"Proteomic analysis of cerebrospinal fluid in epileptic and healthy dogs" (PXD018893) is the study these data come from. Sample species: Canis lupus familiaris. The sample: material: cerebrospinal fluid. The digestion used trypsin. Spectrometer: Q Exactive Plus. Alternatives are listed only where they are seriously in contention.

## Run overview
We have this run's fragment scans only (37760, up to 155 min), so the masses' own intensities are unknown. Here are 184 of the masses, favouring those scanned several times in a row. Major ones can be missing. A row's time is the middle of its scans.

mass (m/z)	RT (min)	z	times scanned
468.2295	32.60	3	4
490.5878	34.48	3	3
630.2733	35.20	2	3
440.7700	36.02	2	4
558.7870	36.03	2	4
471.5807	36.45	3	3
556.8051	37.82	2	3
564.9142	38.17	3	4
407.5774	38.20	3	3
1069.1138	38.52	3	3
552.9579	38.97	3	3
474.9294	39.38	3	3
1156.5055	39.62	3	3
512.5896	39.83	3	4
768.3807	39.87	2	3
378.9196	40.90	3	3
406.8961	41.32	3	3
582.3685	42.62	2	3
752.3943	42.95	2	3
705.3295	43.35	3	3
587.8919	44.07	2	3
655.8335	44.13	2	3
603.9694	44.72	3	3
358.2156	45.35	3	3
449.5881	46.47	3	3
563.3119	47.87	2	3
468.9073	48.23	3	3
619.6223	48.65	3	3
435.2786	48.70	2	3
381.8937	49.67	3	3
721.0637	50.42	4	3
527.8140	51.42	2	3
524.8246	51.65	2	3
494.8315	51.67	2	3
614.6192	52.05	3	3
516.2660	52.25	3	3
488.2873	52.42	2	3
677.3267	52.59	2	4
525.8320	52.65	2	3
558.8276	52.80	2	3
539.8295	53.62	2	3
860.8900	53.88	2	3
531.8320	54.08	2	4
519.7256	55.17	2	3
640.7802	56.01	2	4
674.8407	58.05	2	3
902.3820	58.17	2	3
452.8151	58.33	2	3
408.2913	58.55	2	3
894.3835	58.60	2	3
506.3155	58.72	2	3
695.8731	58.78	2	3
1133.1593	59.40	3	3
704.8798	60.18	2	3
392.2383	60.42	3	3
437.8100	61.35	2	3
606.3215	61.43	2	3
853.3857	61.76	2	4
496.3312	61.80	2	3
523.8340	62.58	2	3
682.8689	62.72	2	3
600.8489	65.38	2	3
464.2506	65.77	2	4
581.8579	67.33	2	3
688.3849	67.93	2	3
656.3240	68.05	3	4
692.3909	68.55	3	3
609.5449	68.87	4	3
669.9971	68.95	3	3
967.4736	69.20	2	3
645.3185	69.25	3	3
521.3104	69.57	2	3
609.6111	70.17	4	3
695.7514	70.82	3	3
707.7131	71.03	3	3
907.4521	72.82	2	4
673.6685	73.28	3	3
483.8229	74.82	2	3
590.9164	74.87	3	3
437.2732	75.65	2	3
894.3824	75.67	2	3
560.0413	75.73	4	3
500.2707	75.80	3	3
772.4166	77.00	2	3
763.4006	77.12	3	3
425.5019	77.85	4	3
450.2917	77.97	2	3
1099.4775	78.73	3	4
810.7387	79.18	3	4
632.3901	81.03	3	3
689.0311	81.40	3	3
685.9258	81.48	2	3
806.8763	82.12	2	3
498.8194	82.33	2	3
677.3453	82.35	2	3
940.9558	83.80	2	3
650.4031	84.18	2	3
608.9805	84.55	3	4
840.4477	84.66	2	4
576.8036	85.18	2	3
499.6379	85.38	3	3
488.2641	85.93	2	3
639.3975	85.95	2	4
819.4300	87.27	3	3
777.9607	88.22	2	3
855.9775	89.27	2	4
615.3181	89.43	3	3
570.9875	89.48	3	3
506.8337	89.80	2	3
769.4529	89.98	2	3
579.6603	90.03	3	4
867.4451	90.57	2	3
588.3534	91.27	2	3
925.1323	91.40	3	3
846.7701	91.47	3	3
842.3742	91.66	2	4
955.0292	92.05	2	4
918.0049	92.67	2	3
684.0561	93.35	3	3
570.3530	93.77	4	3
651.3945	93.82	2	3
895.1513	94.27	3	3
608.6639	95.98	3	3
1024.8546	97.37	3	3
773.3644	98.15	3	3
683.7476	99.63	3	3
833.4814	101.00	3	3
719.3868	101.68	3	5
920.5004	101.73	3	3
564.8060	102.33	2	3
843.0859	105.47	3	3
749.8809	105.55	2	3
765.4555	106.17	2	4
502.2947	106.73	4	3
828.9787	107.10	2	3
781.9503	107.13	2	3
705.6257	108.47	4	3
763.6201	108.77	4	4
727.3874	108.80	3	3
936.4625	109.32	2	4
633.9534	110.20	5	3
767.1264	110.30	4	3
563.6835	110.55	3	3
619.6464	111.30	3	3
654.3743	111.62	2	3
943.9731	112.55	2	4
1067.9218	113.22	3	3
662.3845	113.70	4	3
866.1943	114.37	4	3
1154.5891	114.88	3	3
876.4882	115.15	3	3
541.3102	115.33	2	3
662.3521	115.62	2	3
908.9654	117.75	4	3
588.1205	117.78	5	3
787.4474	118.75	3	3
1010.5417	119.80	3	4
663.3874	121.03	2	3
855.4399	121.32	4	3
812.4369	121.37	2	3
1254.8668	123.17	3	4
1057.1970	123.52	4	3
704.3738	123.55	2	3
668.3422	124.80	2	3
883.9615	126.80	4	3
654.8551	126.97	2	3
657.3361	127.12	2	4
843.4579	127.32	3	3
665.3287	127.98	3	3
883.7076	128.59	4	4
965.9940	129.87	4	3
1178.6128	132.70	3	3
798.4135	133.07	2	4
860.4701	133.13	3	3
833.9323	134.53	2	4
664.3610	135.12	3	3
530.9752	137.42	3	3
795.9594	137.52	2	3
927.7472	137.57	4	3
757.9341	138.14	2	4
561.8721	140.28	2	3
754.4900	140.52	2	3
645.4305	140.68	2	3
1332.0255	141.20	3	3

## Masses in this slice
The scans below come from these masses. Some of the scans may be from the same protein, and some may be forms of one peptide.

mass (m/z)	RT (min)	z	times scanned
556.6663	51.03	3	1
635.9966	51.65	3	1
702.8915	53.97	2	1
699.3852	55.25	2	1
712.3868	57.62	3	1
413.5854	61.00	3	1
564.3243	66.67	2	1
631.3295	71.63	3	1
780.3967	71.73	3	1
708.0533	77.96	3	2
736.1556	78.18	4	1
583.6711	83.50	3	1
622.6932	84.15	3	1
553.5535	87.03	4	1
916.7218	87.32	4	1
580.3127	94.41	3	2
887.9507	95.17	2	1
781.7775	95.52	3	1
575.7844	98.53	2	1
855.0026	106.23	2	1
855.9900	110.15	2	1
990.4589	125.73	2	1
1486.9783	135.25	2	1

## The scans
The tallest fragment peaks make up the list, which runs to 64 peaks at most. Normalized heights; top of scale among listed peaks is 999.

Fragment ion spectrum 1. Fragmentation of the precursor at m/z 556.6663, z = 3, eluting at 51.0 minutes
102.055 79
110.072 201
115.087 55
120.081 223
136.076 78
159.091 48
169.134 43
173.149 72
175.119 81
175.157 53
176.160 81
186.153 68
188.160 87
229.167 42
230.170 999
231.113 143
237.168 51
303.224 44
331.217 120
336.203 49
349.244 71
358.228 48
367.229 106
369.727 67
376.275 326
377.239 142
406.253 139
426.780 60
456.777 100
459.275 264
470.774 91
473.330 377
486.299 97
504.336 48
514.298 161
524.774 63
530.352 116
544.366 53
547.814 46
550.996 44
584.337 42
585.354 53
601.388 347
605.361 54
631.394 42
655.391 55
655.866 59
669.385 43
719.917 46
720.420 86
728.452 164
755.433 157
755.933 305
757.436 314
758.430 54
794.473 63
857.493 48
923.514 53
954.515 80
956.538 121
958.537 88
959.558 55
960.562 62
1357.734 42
Peptide call: [TMT6plex]-TQPVREPSAPK[TMT6plex] 0.99
Peak labels:
102.055,E immonium
230.170,intact tag
237.168,y2++
303.224,a1+
331.217,b1+
376.275,y1+
406.253,b5++
459.275,b2+
470.774,b6++
473.330,y2+
544.366,y3+
550.996,parent-NH3+++
605.361,y9++
631.394,y4+
655.391,b4+
669.385,y10++
728.452,y5+
794.473,b5-NH3+
857.493,y6+
923.514,b6-NH3+

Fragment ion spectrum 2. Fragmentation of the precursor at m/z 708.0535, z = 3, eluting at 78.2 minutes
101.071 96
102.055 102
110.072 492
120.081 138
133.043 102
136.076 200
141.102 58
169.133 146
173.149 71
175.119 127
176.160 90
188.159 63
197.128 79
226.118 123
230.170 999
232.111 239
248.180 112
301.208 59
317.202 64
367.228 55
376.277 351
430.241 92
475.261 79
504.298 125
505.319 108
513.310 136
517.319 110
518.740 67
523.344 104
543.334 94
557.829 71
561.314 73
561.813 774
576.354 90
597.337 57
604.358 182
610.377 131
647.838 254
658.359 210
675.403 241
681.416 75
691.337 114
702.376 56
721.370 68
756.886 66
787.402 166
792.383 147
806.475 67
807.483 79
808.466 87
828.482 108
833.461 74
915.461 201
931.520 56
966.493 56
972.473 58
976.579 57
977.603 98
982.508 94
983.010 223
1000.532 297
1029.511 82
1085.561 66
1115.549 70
Peptide call: [TMT6plex]-YK[TMT6plex]QEN[Deamidated]GDFASFK[TMT6plex] 0.99
Peak labels:
101.071,Q immonium
102.055,E immonium
120.081,F immonium
136.076,Y immonium
230.170,intact tag
376.277,y1+
504.298,b4++
523.344,y2+
561.813,b5++
610.377,y3+
647.838,b7++
681.416,y4+
702.376,parent-NH3+++
721.370,b8++
756.886,b9++
828.482,y5+
982.508,y7-H2O+
1000.532,y7+
1115.549,y8+

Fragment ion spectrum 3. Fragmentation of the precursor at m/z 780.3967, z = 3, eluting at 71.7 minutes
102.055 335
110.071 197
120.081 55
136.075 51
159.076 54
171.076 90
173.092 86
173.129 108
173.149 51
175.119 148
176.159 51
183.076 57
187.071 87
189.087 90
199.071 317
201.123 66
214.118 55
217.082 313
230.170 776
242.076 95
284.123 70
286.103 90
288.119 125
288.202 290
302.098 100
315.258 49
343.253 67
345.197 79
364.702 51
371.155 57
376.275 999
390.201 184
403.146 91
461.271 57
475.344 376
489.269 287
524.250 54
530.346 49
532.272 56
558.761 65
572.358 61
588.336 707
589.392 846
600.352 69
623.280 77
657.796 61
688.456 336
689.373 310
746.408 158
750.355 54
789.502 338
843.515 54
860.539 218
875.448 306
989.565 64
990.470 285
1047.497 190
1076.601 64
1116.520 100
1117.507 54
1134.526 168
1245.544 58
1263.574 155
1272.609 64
Peptide call: [TMT6plex]-C[Carbamidomethyl]VVTGEDGSESEATVNVK[TMT6plex] 0.99
Peak labels:
102.055,E immonium
159.076,internal TG
173.092,internal AT
173.129,internal VT-CO
187.071,internal GE
189.087,internal SE-CO
199.071,internal SE-H2O
201.123,internal VT
214.118,internal VN
217.082,internal SE
230.170,intact tag
288.119,internal TGE
302.098,internal GED
376.275,y1+
390.201,b1+
403.146,internal TGED
461.271,a2+
475.344,y2+
489.269,b2+
572.358,y3-NH3+
588.336,b3+
589.392,y3+
688.456,y4+
746.408,b5+
789.502,y5+
843.515,y6-NH3+
860.539,y6+
875.448,b6+
990.470,b7+
1047.497,b8+
1116.520,b9-H2O+
1134.526,b9+
1263.574,b10+

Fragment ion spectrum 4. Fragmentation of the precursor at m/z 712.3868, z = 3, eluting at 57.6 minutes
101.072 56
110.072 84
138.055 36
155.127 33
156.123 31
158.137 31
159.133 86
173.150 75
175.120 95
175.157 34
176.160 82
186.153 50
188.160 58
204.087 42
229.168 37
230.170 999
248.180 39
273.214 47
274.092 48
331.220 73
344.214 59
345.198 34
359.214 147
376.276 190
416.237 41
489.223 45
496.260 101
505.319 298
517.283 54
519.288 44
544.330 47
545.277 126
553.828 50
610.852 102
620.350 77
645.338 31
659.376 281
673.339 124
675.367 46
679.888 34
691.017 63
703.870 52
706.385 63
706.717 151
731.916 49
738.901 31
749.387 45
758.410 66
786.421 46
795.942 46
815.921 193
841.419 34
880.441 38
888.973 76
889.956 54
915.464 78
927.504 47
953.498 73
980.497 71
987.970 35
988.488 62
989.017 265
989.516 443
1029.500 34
Peptide call: [TMT6plex]-EGEQIENK[TMT6plex]EDEK[TMT6plex] 0.99
Peak labels:
101.072,Q immonium
230.170,intact tag
331.220,a1+
359.214,b1+
376.276,y1+
416.237,b2+
505.319,y2+
517.283,a3+
545.277,b3+
553.828,y5++
610.852,y6++
620.350,y3+
645.338,a4+
673.339,b4+
675.367,y7++
706.385,parent-H2O+++
706.717,parent-NH3+++
731.916,y8++
749.387,y4+
758.410,b9++
786.421,b5+
795.942,y9++
815.921,b10++
880.441,b11++
888.973,y11++
915.464,b6+
1029.500,b7+

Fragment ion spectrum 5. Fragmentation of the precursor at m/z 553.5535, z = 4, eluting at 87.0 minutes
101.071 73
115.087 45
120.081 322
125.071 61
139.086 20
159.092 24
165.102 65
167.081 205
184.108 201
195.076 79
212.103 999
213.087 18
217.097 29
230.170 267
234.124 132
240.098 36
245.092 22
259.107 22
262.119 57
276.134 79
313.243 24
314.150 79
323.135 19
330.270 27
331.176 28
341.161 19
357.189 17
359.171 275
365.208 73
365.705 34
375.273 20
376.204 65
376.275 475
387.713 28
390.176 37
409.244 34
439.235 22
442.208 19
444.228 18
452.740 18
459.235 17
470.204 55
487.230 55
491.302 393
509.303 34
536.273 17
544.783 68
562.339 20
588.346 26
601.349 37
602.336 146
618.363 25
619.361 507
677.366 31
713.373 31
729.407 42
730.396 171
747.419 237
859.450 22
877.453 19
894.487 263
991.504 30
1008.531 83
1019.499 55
Peptide call: [TMT6plex]-DK[TMT6plex]DISWFSPN[Deamidated]GEK[TMT6plex] 0.80
Peak labels:
120.081,F immonium
159.092,W immonium
230.170,intact tag
376.275,y1+
387.713,y5++
409.244,b3++
509.303,b5++
562.339,y3+
602.336,b6++
677.366,y4+

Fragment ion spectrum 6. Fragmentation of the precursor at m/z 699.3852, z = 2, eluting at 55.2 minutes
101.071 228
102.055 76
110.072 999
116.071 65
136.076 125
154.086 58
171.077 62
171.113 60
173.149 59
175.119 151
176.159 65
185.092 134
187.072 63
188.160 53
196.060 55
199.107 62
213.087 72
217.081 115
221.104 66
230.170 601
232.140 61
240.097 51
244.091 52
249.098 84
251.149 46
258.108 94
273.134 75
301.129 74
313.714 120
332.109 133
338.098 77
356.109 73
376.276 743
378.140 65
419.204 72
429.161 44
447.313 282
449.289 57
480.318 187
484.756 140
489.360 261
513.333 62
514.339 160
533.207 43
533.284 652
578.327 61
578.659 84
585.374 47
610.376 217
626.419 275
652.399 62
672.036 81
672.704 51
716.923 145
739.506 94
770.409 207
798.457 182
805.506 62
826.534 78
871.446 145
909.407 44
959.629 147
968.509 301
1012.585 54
Peptide call: AGEQDASIHLK[TMT6plex] 0.99
Peak labels:
101.071,a2+
102.055,E immonium
110.072,H immonium
230.170,intact tag
240.097,b3-H2O+
258.108,b3+
376.276,y1+
449.289,y6++
489.360,y2+
626.419,y3+
739.506,y4+
826.534,y5+
909.407,b9+

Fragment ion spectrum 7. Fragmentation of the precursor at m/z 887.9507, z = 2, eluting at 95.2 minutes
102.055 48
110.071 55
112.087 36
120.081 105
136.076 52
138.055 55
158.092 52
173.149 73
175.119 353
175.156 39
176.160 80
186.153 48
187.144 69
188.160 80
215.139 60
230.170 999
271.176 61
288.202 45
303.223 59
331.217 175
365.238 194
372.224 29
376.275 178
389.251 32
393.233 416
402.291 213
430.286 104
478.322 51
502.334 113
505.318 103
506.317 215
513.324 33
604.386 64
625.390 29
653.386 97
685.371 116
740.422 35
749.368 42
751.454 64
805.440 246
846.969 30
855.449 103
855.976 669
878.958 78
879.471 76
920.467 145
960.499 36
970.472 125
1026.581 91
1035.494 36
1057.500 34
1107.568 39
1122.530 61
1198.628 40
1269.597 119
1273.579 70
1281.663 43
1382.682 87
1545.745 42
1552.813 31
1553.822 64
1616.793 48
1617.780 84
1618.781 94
Peptide call: [TMT6plex]-YIFSDDSSELTIR 0.90
Peak labels:
102.055,E immonium
112.087,R-NH3 immonium
120.081,F immonium
136.076,Y immonium
158.092,y1-NH3+
175.119,y1+
187.144,internal LT-CO
215.139,internal LT
230.170,intact tag
271.176,y2-NH3+
288.202,y2+
365.238,a1+
372.224,y3-NH3+
389.251,y3+
393.233,b1+
478.322,a2+
502.334,y4+
506.317,b2+
625.390,a3+
653.386,b3+
740.422,b4+
805.440,y7+
855.449,b5+
878.958,parent-H2O++
920.467,y8+
970.472,b6+
1035.494,y9+
1057.500,b7+
1122.530,y10+
1269.597,y11+
1273.579,b9+
1382.682,y12+
Further peaks fit a co-eluting peptide: [TMT6plex]-TVM[Oxidation]GDFGAFVEK[TMT6plex] (2+, m/z 887.98): y1+ 376.275, b2+ 430.286, y2+ 505.318, y3+ 604.386, b5+ 749.368, y4+ 751.454, y7+ 1026.581, y9+ 1198.628

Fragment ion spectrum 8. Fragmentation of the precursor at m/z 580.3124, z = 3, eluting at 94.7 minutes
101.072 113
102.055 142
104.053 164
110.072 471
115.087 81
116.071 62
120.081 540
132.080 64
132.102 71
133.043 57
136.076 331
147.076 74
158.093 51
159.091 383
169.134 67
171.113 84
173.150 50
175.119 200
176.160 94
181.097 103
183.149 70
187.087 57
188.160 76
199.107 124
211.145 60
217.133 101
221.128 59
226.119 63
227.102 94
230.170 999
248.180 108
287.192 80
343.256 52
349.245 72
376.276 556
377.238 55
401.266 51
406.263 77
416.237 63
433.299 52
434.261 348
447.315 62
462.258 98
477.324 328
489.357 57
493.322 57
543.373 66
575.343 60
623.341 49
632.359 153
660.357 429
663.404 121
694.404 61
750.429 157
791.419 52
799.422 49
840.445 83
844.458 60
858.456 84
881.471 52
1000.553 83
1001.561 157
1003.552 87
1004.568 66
Peptide call: [TMT6plex]-GFPEPTMSWTK[TMT6plex] 0.99
Peak labels:
102.055,E immonium
104.053,M immonium
120.081,F immonium
159.091,W immonium
230.170,intact tag
287.192,b1+
376.276,y1+
406.263,a2+
434.261,b2+
477.324,y2+
632.359,a4+
660.357,b4+
663.404,y3+
750.429,y4+
840.445,b6-H2O+
858.456,b6+
881.471,y5+

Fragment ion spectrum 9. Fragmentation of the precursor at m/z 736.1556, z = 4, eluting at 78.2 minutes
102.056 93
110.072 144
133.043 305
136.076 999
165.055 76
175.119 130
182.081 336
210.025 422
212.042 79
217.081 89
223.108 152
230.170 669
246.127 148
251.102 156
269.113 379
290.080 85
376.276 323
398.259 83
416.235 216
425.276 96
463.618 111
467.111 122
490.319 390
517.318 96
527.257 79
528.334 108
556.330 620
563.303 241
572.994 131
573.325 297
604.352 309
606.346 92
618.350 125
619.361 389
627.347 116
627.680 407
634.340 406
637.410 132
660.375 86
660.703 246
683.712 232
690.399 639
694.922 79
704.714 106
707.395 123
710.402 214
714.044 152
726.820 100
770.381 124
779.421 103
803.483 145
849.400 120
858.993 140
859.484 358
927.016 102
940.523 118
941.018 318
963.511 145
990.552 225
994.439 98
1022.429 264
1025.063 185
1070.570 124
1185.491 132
Peptide call: [TMT6plex]-K[TMT6plex]VDK[TMT6plex]NDEAEYVC[Carbamidomethyl]IAENK[TMT6plex] 0.98
Peak labels:
102.056,E immonium
133.043,C(cam) immonium
136.076,Y immonium
230.170,intact tag
376.276,y1+
490.319,y2+
572.994,b9+++
619.361,y3+
627.347,b10+++
660.375,b11+++
690.399,y4+
803.483,y5+
858.993,b9++
940.523,b10++
963.511,y6+

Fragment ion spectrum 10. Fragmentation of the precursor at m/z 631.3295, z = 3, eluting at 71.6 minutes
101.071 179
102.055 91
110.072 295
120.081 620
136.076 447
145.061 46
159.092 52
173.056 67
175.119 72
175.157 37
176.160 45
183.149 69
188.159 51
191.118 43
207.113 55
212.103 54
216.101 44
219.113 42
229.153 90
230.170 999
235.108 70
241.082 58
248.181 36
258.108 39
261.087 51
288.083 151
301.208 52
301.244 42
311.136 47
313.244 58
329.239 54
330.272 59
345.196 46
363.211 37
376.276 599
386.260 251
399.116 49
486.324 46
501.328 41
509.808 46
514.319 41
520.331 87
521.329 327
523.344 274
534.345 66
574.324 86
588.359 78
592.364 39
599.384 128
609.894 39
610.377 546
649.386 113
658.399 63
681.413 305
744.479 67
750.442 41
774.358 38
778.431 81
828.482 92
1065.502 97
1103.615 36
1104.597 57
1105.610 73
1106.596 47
Compared with scan 2, this peptide measures about 230.17 Da lighter. The peaks in common include that scan's y1+, y2+, y3+, y4+ and y5+.
Peptide call: YK[TMT6plex]QENGDFASFK[TMT6plex] 0.90
Peak labels:
101.071,Q immonium
102.055,E immonium
120.081,F immonium
136.076,Y immonium
145.061,internal GD-CO
173.056,internal GD
191.118,internal FA-CO
207.113,internal SF-CO
219.113,internal FA
230.170,intact tag
235.108,internal SF
258.108,internal QE
376.276,y1+
486.324,internal K[TMT6plex]Q
521.329,b2+
523.344,y2+
592.364,y3-H2O+
610.377,y3+
649.386,b3+
681.413,y4+
778.431,b4+
828.482,y5+

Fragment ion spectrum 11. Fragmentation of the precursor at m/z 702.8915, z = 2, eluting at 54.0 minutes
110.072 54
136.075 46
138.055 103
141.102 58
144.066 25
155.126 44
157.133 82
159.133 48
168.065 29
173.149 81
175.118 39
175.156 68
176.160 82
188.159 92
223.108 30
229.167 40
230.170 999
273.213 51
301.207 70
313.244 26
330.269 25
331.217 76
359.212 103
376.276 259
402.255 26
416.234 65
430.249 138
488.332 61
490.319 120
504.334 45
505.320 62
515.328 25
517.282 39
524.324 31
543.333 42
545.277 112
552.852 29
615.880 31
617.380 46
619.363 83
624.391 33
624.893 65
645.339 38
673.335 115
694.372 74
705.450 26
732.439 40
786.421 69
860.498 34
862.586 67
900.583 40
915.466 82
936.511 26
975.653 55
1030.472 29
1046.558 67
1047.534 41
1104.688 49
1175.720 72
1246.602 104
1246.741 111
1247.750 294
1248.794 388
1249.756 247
Against scan 4, this peptide measures about 730.37 Da lighter. The peaks in common include scan 4's b1+, b2+, b3+, b4+, b5+, b6+ and y1+.
Peptide call: [TMT6plex]-EGEQIENK[TMT6plex] 0.99
Peak labels:
230.170,intact tag
331.217,a1+
359.212,b1+
376.276,y1+
416.234,b2+
490.319,y2+
517.282,a3+
545.277,b3+
619.363,y3+
645.339,a4+
673.335,b4+
694.372,parent-NH3++
732.439,y4+
786.421,b5+
860.498,y5+
915.466,b6+
1046.558,y7+

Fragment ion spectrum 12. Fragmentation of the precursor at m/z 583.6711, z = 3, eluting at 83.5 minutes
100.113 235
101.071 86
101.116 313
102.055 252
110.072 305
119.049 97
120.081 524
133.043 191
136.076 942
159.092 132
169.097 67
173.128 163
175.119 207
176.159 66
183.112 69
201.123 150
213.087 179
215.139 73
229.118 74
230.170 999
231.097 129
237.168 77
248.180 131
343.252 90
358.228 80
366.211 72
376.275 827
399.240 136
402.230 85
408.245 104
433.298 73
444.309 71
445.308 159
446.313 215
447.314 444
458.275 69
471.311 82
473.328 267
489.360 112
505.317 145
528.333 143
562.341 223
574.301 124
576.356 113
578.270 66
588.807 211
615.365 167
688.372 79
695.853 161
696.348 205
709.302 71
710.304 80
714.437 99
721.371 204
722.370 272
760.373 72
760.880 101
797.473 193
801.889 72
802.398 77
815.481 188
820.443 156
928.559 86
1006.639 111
Peptide call: [TMT6plex]-LGQSVTLVC[Carbamidomethyl]DAK[TMT6plex] 0.99
Peak labels:
101.071,Q immonium
133.043,C(cam) immonium
230.170,intact tag
343.252,b1+
376.275,y1+
447.314,y2+
528.333,b3+
562.341,y3+
615.365,b4+
714.437,b5+
722.370,y4+
797.473,b6-H2O+
815.481,b6+
928.559,b7+

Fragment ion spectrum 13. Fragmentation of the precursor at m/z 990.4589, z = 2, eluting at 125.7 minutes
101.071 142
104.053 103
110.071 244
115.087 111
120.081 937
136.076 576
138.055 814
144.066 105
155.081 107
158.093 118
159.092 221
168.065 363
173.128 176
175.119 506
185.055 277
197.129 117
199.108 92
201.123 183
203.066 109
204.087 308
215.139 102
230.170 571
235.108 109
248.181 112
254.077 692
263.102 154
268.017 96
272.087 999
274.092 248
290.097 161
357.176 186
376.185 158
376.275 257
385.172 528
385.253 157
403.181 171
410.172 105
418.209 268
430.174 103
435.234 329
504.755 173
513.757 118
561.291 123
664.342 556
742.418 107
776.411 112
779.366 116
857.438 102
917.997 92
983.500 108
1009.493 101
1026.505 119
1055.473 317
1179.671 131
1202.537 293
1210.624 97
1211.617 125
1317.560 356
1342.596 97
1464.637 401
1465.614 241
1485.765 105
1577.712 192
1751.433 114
Peptide call: DSSILFDFFEDTQPYR 0.99
Peak labels:
101.071,Q immonium
120.081,F immonium
136.076,Y immonium
158.093,y1-NH3+
173.128,internal SI-CO
175.119,y1+
185.055,b2-H2O+
201.123,internal SI
203.066,b2+
235.108,internal FD-CO
263.102,internal FD
272.087,b3-H2O+
290.097,b3+
376.185,internal LFD
385.172,b4-H2O+
403.181,b4+
410.172,internal FDF
418.209,y3-NH3+
435.234,y3+
664.342,y5+
779.366,y6+
1055.473,y8+
1202.537,y9+
1317.560,y10+
1464.637,y11+
1577.712,y12+

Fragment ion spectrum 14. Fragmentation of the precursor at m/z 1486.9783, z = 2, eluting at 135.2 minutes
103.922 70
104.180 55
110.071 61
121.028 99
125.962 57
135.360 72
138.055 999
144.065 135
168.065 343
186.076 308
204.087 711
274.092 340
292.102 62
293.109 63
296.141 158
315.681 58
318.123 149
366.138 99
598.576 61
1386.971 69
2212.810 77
Peptide call: unknown

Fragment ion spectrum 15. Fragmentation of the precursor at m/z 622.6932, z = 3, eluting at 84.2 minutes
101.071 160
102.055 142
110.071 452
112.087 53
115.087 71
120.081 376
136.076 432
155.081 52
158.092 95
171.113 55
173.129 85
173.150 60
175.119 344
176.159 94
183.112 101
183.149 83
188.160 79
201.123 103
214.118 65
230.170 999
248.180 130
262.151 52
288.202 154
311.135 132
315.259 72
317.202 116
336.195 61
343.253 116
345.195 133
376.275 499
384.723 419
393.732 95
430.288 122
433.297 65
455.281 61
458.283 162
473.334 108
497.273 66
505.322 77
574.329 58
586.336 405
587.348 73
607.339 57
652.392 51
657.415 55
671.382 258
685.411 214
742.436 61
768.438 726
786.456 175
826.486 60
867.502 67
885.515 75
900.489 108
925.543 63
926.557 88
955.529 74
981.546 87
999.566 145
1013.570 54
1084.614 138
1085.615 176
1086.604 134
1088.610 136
Peptide call: [TMT6plex]-DIQVTVNVPPTVQAR 0.99
Peak labels:
101.071,Q immonium
112.087,R-NH3 immonium
158.092,y1-NH3+
175.119,y1+
230.170,intact tag
317.202,a1+
336.195,y6++
345.195,b1+
384.723,y7++
430.288,a2+
458.283,b2+
497.273,internal PTVQA
574.329,y5+
586.336,b3+
657.415,a4+
671.382,y6+
685.411,b4+
768.438,y7+
786.456,b5+
867.502,y8+
885.515,b6+
981.546,y9+
999.566,b7+

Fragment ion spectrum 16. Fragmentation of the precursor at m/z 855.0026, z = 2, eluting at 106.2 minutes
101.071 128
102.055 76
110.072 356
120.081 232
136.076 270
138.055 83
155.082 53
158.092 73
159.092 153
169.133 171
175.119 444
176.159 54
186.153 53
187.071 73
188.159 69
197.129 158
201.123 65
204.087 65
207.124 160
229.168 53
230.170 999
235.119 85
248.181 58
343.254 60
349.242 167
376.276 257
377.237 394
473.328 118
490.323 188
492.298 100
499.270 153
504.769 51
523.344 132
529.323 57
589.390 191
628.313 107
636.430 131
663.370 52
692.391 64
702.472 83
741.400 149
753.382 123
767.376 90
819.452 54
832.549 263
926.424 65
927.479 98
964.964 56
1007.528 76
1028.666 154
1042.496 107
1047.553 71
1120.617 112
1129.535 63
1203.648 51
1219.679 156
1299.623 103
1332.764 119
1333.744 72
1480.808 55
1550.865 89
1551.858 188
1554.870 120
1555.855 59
Peptide call: [TMT6plex]-FIVLSNNYLQIR 0.90
Peak labels:
101.071,Q immonium
120.081,F immonium
136.076,Y immonium
158.092,y1-NH3+
175.119,y1+
230.170,intact tag
349.242,a1+
377.237,b1+
490.323,b2+
589.390,b3+
702.472,b4+
1007.528,y8+
1120.617,y9+
1219.679,y10+
1332.764,y11+

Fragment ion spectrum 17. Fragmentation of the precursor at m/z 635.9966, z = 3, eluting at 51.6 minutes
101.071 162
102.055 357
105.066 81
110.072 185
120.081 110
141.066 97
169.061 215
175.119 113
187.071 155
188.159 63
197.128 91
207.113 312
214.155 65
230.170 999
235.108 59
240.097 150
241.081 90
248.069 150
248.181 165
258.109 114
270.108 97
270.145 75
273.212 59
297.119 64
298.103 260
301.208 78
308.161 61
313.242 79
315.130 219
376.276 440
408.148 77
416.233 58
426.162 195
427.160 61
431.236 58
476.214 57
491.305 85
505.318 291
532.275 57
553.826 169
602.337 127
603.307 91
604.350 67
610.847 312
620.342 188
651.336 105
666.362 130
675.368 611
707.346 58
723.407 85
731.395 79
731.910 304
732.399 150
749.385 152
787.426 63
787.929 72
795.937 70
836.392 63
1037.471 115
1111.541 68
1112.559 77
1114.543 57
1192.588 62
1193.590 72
Relative to scan 4, this peptide measures about 229.17 Da lighter. The peaks in common include scan 4's y2+, y3+, y4+, y5++, y6++, y7++, y8++ and y9++. Moved by the same mass: that scan's b2+ to 187.071.
Peptide call: EGEQIENK[TMT6plex]EDEK[TMT6plex] 0.99
Peak labels:
101.071,Q immonium
102.055,a1+
169.061,b2-H2O+
187.071,b2+
230.170,intact tag
240.097,internal EQ-H2O
258.109,internal EQ
297.119,internal GEQ-H2O
298.103,b3-H2O+
315.130,internal GEQ
376.276,y1+
426.162,b4-H2O+
505.318,y2+
553.826,y5++
602.337,y3-H2O+
610.847,y6++
620.342,y3+
666.362,y7-H2O++
675.368,y7++
731.910,y8++
749.385,y4+
787.426,y9-NH3++
787.929,y9-NH3++ 13C
795.937,y9++

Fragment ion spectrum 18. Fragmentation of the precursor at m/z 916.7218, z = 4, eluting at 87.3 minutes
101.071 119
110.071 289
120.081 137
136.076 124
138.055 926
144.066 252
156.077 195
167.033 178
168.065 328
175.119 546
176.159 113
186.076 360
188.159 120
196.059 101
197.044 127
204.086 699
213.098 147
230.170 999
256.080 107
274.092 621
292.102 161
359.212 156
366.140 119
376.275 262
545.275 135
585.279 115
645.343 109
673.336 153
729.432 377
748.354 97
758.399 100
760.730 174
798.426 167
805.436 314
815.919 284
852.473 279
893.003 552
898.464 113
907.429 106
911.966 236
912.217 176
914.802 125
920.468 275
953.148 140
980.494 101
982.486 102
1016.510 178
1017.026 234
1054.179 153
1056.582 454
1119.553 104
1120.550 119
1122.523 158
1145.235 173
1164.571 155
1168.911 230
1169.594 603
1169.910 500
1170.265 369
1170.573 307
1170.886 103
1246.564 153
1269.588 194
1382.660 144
Peptide call: [TMT6plex]-EGEQIENK[TMT6plex]EDEK[TMT6plex]YIFSDDSSELTIR with an M+2 precursor 0.95
Peak labels:
101.071,Q immonium
120.081,F immonium
136.076,Y immonium
175.119,y1+
230.170,intact tag
359.212,b1+
545.275,b3+
673.336,b4+
758.399,b9++
760.730,b13+++
798.426,b14+++
805.436,y7+
815.919,b10++
911.966,parent-NH3++++
912.217,parent-NH3++++ 13C
914.802,b17+++
920.468,y8+
953.148,b18+++
1016.510,y15++
1054.179,b21+++
1122.523,y10+
1269.588,y11+
1382.660,y12+

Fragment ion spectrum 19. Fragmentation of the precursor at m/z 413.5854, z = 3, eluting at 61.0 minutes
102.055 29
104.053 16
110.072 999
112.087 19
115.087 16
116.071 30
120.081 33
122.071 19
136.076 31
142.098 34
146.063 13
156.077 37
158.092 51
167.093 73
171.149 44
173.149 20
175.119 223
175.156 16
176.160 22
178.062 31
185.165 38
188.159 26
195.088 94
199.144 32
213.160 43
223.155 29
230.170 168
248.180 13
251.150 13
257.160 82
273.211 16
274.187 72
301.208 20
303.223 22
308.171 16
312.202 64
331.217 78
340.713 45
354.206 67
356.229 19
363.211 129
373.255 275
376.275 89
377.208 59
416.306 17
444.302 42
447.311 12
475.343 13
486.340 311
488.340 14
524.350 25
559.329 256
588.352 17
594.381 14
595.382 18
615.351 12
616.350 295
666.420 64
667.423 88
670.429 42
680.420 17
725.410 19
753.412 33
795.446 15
Peptide call: [TMT6plex]-TLDGHIVVR 0.99
Peak labels:
110.072,H immonium
112.087,R-NH3 immonium
158.092,y1-NH3+
167.093,internal GH-CO
171.149,internal VV-CO
175.119,y1+
185.165,internal IV-CO
195.088,internal GH
199.144,internal VV
213.160,internal IV
223.155,internal HI-CO
230.170,intact tag
251.150,internal HI
257.160,y2-NH3+
274.187,y2+
303.223,a1+
308.171,internal GHI
312.202,y5++
331.217,b1+
340.713,y6++
356.229,y3-NH3+
373.255,y3+
377.208,b5++
416.306,a2+
444.302,b2+
486.340,y4+
559.329,b3+
588.352,a4+
616.350,b4+
680.420,y6+
725.410,a5+
753.412,b5+
795.446,y7+

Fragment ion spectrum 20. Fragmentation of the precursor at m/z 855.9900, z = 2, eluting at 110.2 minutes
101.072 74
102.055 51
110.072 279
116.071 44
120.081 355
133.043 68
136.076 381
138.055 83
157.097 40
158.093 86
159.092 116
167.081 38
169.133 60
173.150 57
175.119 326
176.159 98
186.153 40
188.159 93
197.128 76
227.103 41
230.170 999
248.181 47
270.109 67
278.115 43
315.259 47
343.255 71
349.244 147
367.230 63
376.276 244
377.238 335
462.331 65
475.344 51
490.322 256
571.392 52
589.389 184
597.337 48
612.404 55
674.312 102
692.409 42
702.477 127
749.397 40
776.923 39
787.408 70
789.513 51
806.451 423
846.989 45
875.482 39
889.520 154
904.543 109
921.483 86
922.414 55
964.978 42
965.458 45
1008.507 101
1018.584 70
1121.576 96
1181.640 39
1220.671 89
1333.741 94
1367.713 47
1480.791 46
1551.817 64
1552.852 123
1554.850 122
Peptide call: [TMT6plex]-FIVLSN[Deamidated]NYLQIR with an M+1 precursor 0.90
Peak labels:
101.072,Q immonium
120.081,F immonium
136.076,Y immonium
158.093,y1-NH3+
175.119,y1+
230.170,intact tag
278.115,internal NY
349.244,a1+
377.238,b1+
462.331,a2+
490.322,b2+
571.392,b3-H2O+
589.389,b3+
692.409,y5+
702.477,b4+
789.513,b5+
806.451,y6+
846.989,parent-NH3++
904.543,b6+
921.483,y7+
1008.507,y8+
1018.584,b7+
1121.576,y9+
1181.640,b8+
1220.671,y10+
1333.741,y11+

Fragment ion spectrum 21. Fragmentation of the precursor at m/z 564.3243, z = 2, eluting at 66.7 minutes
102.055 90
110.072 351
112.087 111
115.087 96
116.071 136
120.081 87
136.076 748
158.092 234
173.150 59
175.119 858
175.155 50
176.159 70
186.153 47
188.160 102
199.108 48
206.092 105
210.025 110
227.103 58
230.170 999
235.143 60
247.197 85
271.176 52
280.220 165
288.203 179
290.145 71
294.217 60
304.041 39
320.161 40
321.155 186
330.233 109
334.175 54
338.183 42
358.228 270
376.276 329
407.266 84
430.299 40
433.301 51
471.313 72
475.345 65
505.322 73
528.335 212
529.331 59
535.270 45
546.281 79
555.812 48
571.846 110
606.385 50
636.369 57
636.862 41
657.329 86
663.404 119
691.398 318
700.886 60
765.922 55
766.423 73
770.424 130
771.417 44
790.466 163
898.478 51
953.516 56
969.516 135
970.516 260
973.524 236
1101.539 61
Peptide call: [TMT6plex]-QIGYVYR 0.99
Peak labels:
112.087,R-NH3 immonium
136.076,Y immonium
158.092,y1-NH3+
175.119,y1+
230.170,intact tag
320.161,internal GYV
321.155,y2-NH3+
330.233,a1+
334.175,internal IGY
338.183,y2+
358.228,b1+
471.313,b2+
528.335,b3+
555.812,parent-NH3++
657.329,y5+
663.404,a4+
691.398,b4+
770.424,y6+
790.466,b5+

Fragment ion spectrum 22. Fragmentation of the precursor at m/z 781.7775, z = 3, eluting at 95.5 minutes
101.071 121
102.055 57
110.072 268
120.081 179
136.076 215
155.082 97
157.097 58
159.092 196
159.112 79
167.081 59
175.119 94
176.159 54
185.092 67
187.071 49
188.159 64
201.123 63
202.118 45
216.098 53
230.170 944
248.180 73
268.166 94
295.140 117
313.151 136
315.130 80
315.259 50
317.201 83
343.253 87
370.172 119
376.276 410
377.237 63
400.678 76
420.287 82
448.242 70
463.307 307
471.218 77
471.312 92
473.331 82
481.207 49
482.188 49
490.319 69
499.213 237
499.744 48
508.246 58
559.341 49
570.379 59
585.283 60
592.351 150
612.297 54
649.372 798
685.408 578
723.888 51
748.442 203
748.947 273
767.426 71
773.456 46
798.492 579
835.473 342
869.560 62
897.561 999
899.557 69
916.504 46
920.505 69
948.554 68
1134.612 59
Peptide call: [TMT6plex]-LQVDIVPSQGEISVGESK[TMT6plex] 0.99
Peak labels:
101.071,Q immonium
102.055,E immonium
157.097,internal VG
167.081,internal PS-H2O
185.092,internal PS
187.071,internal GE
201.123,internal IS
216.098,internal SQ
230.170,intact tag
295.140,internal PSQ-H2O
313.151,internal PSQ
315.130,internal QGE
315.259,a1+
343.253,b1+
370.172,internal PSQG
376.276,y1+
463.307,y2+
471.312,b2+
499.213,internal PSQGE
570.379,b3+
592.351,y3+
612.297,internal PSQGEI
649.372,y4+
685.408,b4+
723.888,y12++
748.442,y5+
798.492,b5+
835.473,y6+
869.560,a6+
897.561,b6+
948.554,y7+
1134.612,y9+

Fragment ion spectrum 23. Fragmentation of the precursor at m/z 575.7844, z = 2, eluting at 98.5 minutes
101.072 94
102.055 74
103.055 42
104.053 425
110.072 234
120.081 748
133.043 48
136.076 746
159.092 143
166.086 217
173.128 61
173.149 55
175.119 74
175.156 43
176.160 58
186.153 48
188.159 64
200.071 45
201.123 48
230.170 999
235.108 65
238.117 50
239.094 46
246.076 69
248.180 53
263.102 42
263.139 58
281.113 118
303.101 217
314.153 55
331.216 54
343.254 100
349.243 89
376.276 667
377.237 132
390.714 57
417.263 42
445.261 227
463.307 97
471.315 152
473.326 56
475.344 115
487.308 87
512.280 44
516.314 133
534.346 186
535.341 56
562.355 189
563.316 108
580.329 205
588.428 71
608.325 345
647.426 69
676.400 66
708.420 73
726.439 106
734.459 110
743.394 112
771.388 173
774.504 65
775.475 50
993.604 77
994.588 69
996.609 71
Peptide call: [TMT6plex]-TNYYVDF 0.98
Peak labels:
120.081,F immonium
136.076,Y immonium
166.086,y1+
230.170,intact tag
263.102,y2-H2O+
281.113,y2+
331.216,b1+
417.263,a2+
445.261,b2+
580.329,a3+
608.325,b3+
743.394,a4+
771.388,b4+

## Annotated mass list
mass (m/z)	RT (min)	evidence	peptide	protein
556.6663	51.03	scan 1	[TMT6plex]-TQPVREPSAPK[TMT6plex]	a variant or close relative of NCAM1
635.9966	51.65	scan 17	EGEQIENK[TMT6plex]EDEK[TMT6plex]	NCAM1
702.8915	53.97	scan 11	[TMT6plex]-EGEQIENK[TMT6plex]	NCAM1
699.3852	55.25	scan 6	AGEQDASIHLK[TMT6plex]	NCAM1
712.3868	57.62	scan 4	[TMT6plex]-EGEQIENK[TMT6plex]EDEK[TMT6plex]	NCAM1
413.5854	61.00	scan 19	[TMT6plex]-TLDGHIVVR	NCAM1
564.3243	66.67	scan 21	[TMT6plex]-QIGYVYR	FETUB
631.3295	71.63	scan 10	YK[TMT6plex]QENGDFASFK[TMT6plex]	FETUB
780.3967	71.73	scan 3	[TMT6plex]-C[Carbamidomethyl]VVTGEDGSESEATVNVK[TMT6plex]	NCAM1
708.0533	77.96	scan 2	[TMT6plex]-YK[TMT6plex]QEN[Deamidated]GDFASFK[TMT6plex]	FETUB
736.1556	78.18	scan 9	[TMT6plex]-K[TMT6plex]VDK[TMT6plex]NDEAEYVC[Carbamidomethyl]IAENK[TMT6plex]	NCAM1
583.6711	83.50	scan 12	[TMT6plex]-LGQSVTLVC[Carbamidomethyl]DAK[TMT6plex]	NCAM1
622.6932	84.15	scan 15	[TMT6plex]-DIQVTVNVPPTVQAR	NCAM1
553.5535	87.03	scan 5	[TMT6plex]-DK[TMT6plex]DISWFSPN[Deamidated]GEK[TMT6plex] (uncertain)	NCAM1, if the peptide is right
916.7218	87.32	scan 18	[TMT6plex]-EGEQIENK[TMT6plex]EDEK[TMT6plex]YIFSDDSSELTIR with an M+2 precursor	NCAM1
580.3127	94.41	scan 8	[TMT6plex]-GFPEPTMSWTK[TMT6plex]	NCAM1
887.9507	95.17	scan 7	[TMT6plex]-YIFSDDSSELTIR	NCAM1
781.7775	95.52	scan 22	[TMT6plex]-LQVDIVPSQGEISVGESK[TMT6plex]	NCAM1
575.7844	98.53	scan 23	[TMT6plex]-TNYYVDF	FETUB
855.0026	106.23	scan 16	[TMT6plex]-FIVLSNNYLQIR	NCAM1
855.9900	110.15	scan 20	[TMT6plex]-FIVLSN[Deamidated]NYLQIR with an M+1 precursor	NCAM1
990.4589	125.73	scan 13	DSSILFDFFEDTQPYR	FETUB
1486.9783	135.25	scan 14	unknown	-

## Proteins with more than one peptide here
- Scans 1, 3, 4, 6, 7, 8, 9, 11, 12, 15, 16, 17, 18, 19, 20 and 22: 14 peptides of Neural cell adhesion molecule 1 (NCAM1, A0A8P0NFI9) or of its close relatives. Scan 5 may belong here too.
- Scans 2, 10, 13, 21 and 23: 4 peptides of Histidine-rich glycoprotein (FETUB, A0A8C0NY37). These scans cover residues 310-325, 335-346, 362-368 and 599-605 of its 670 residues.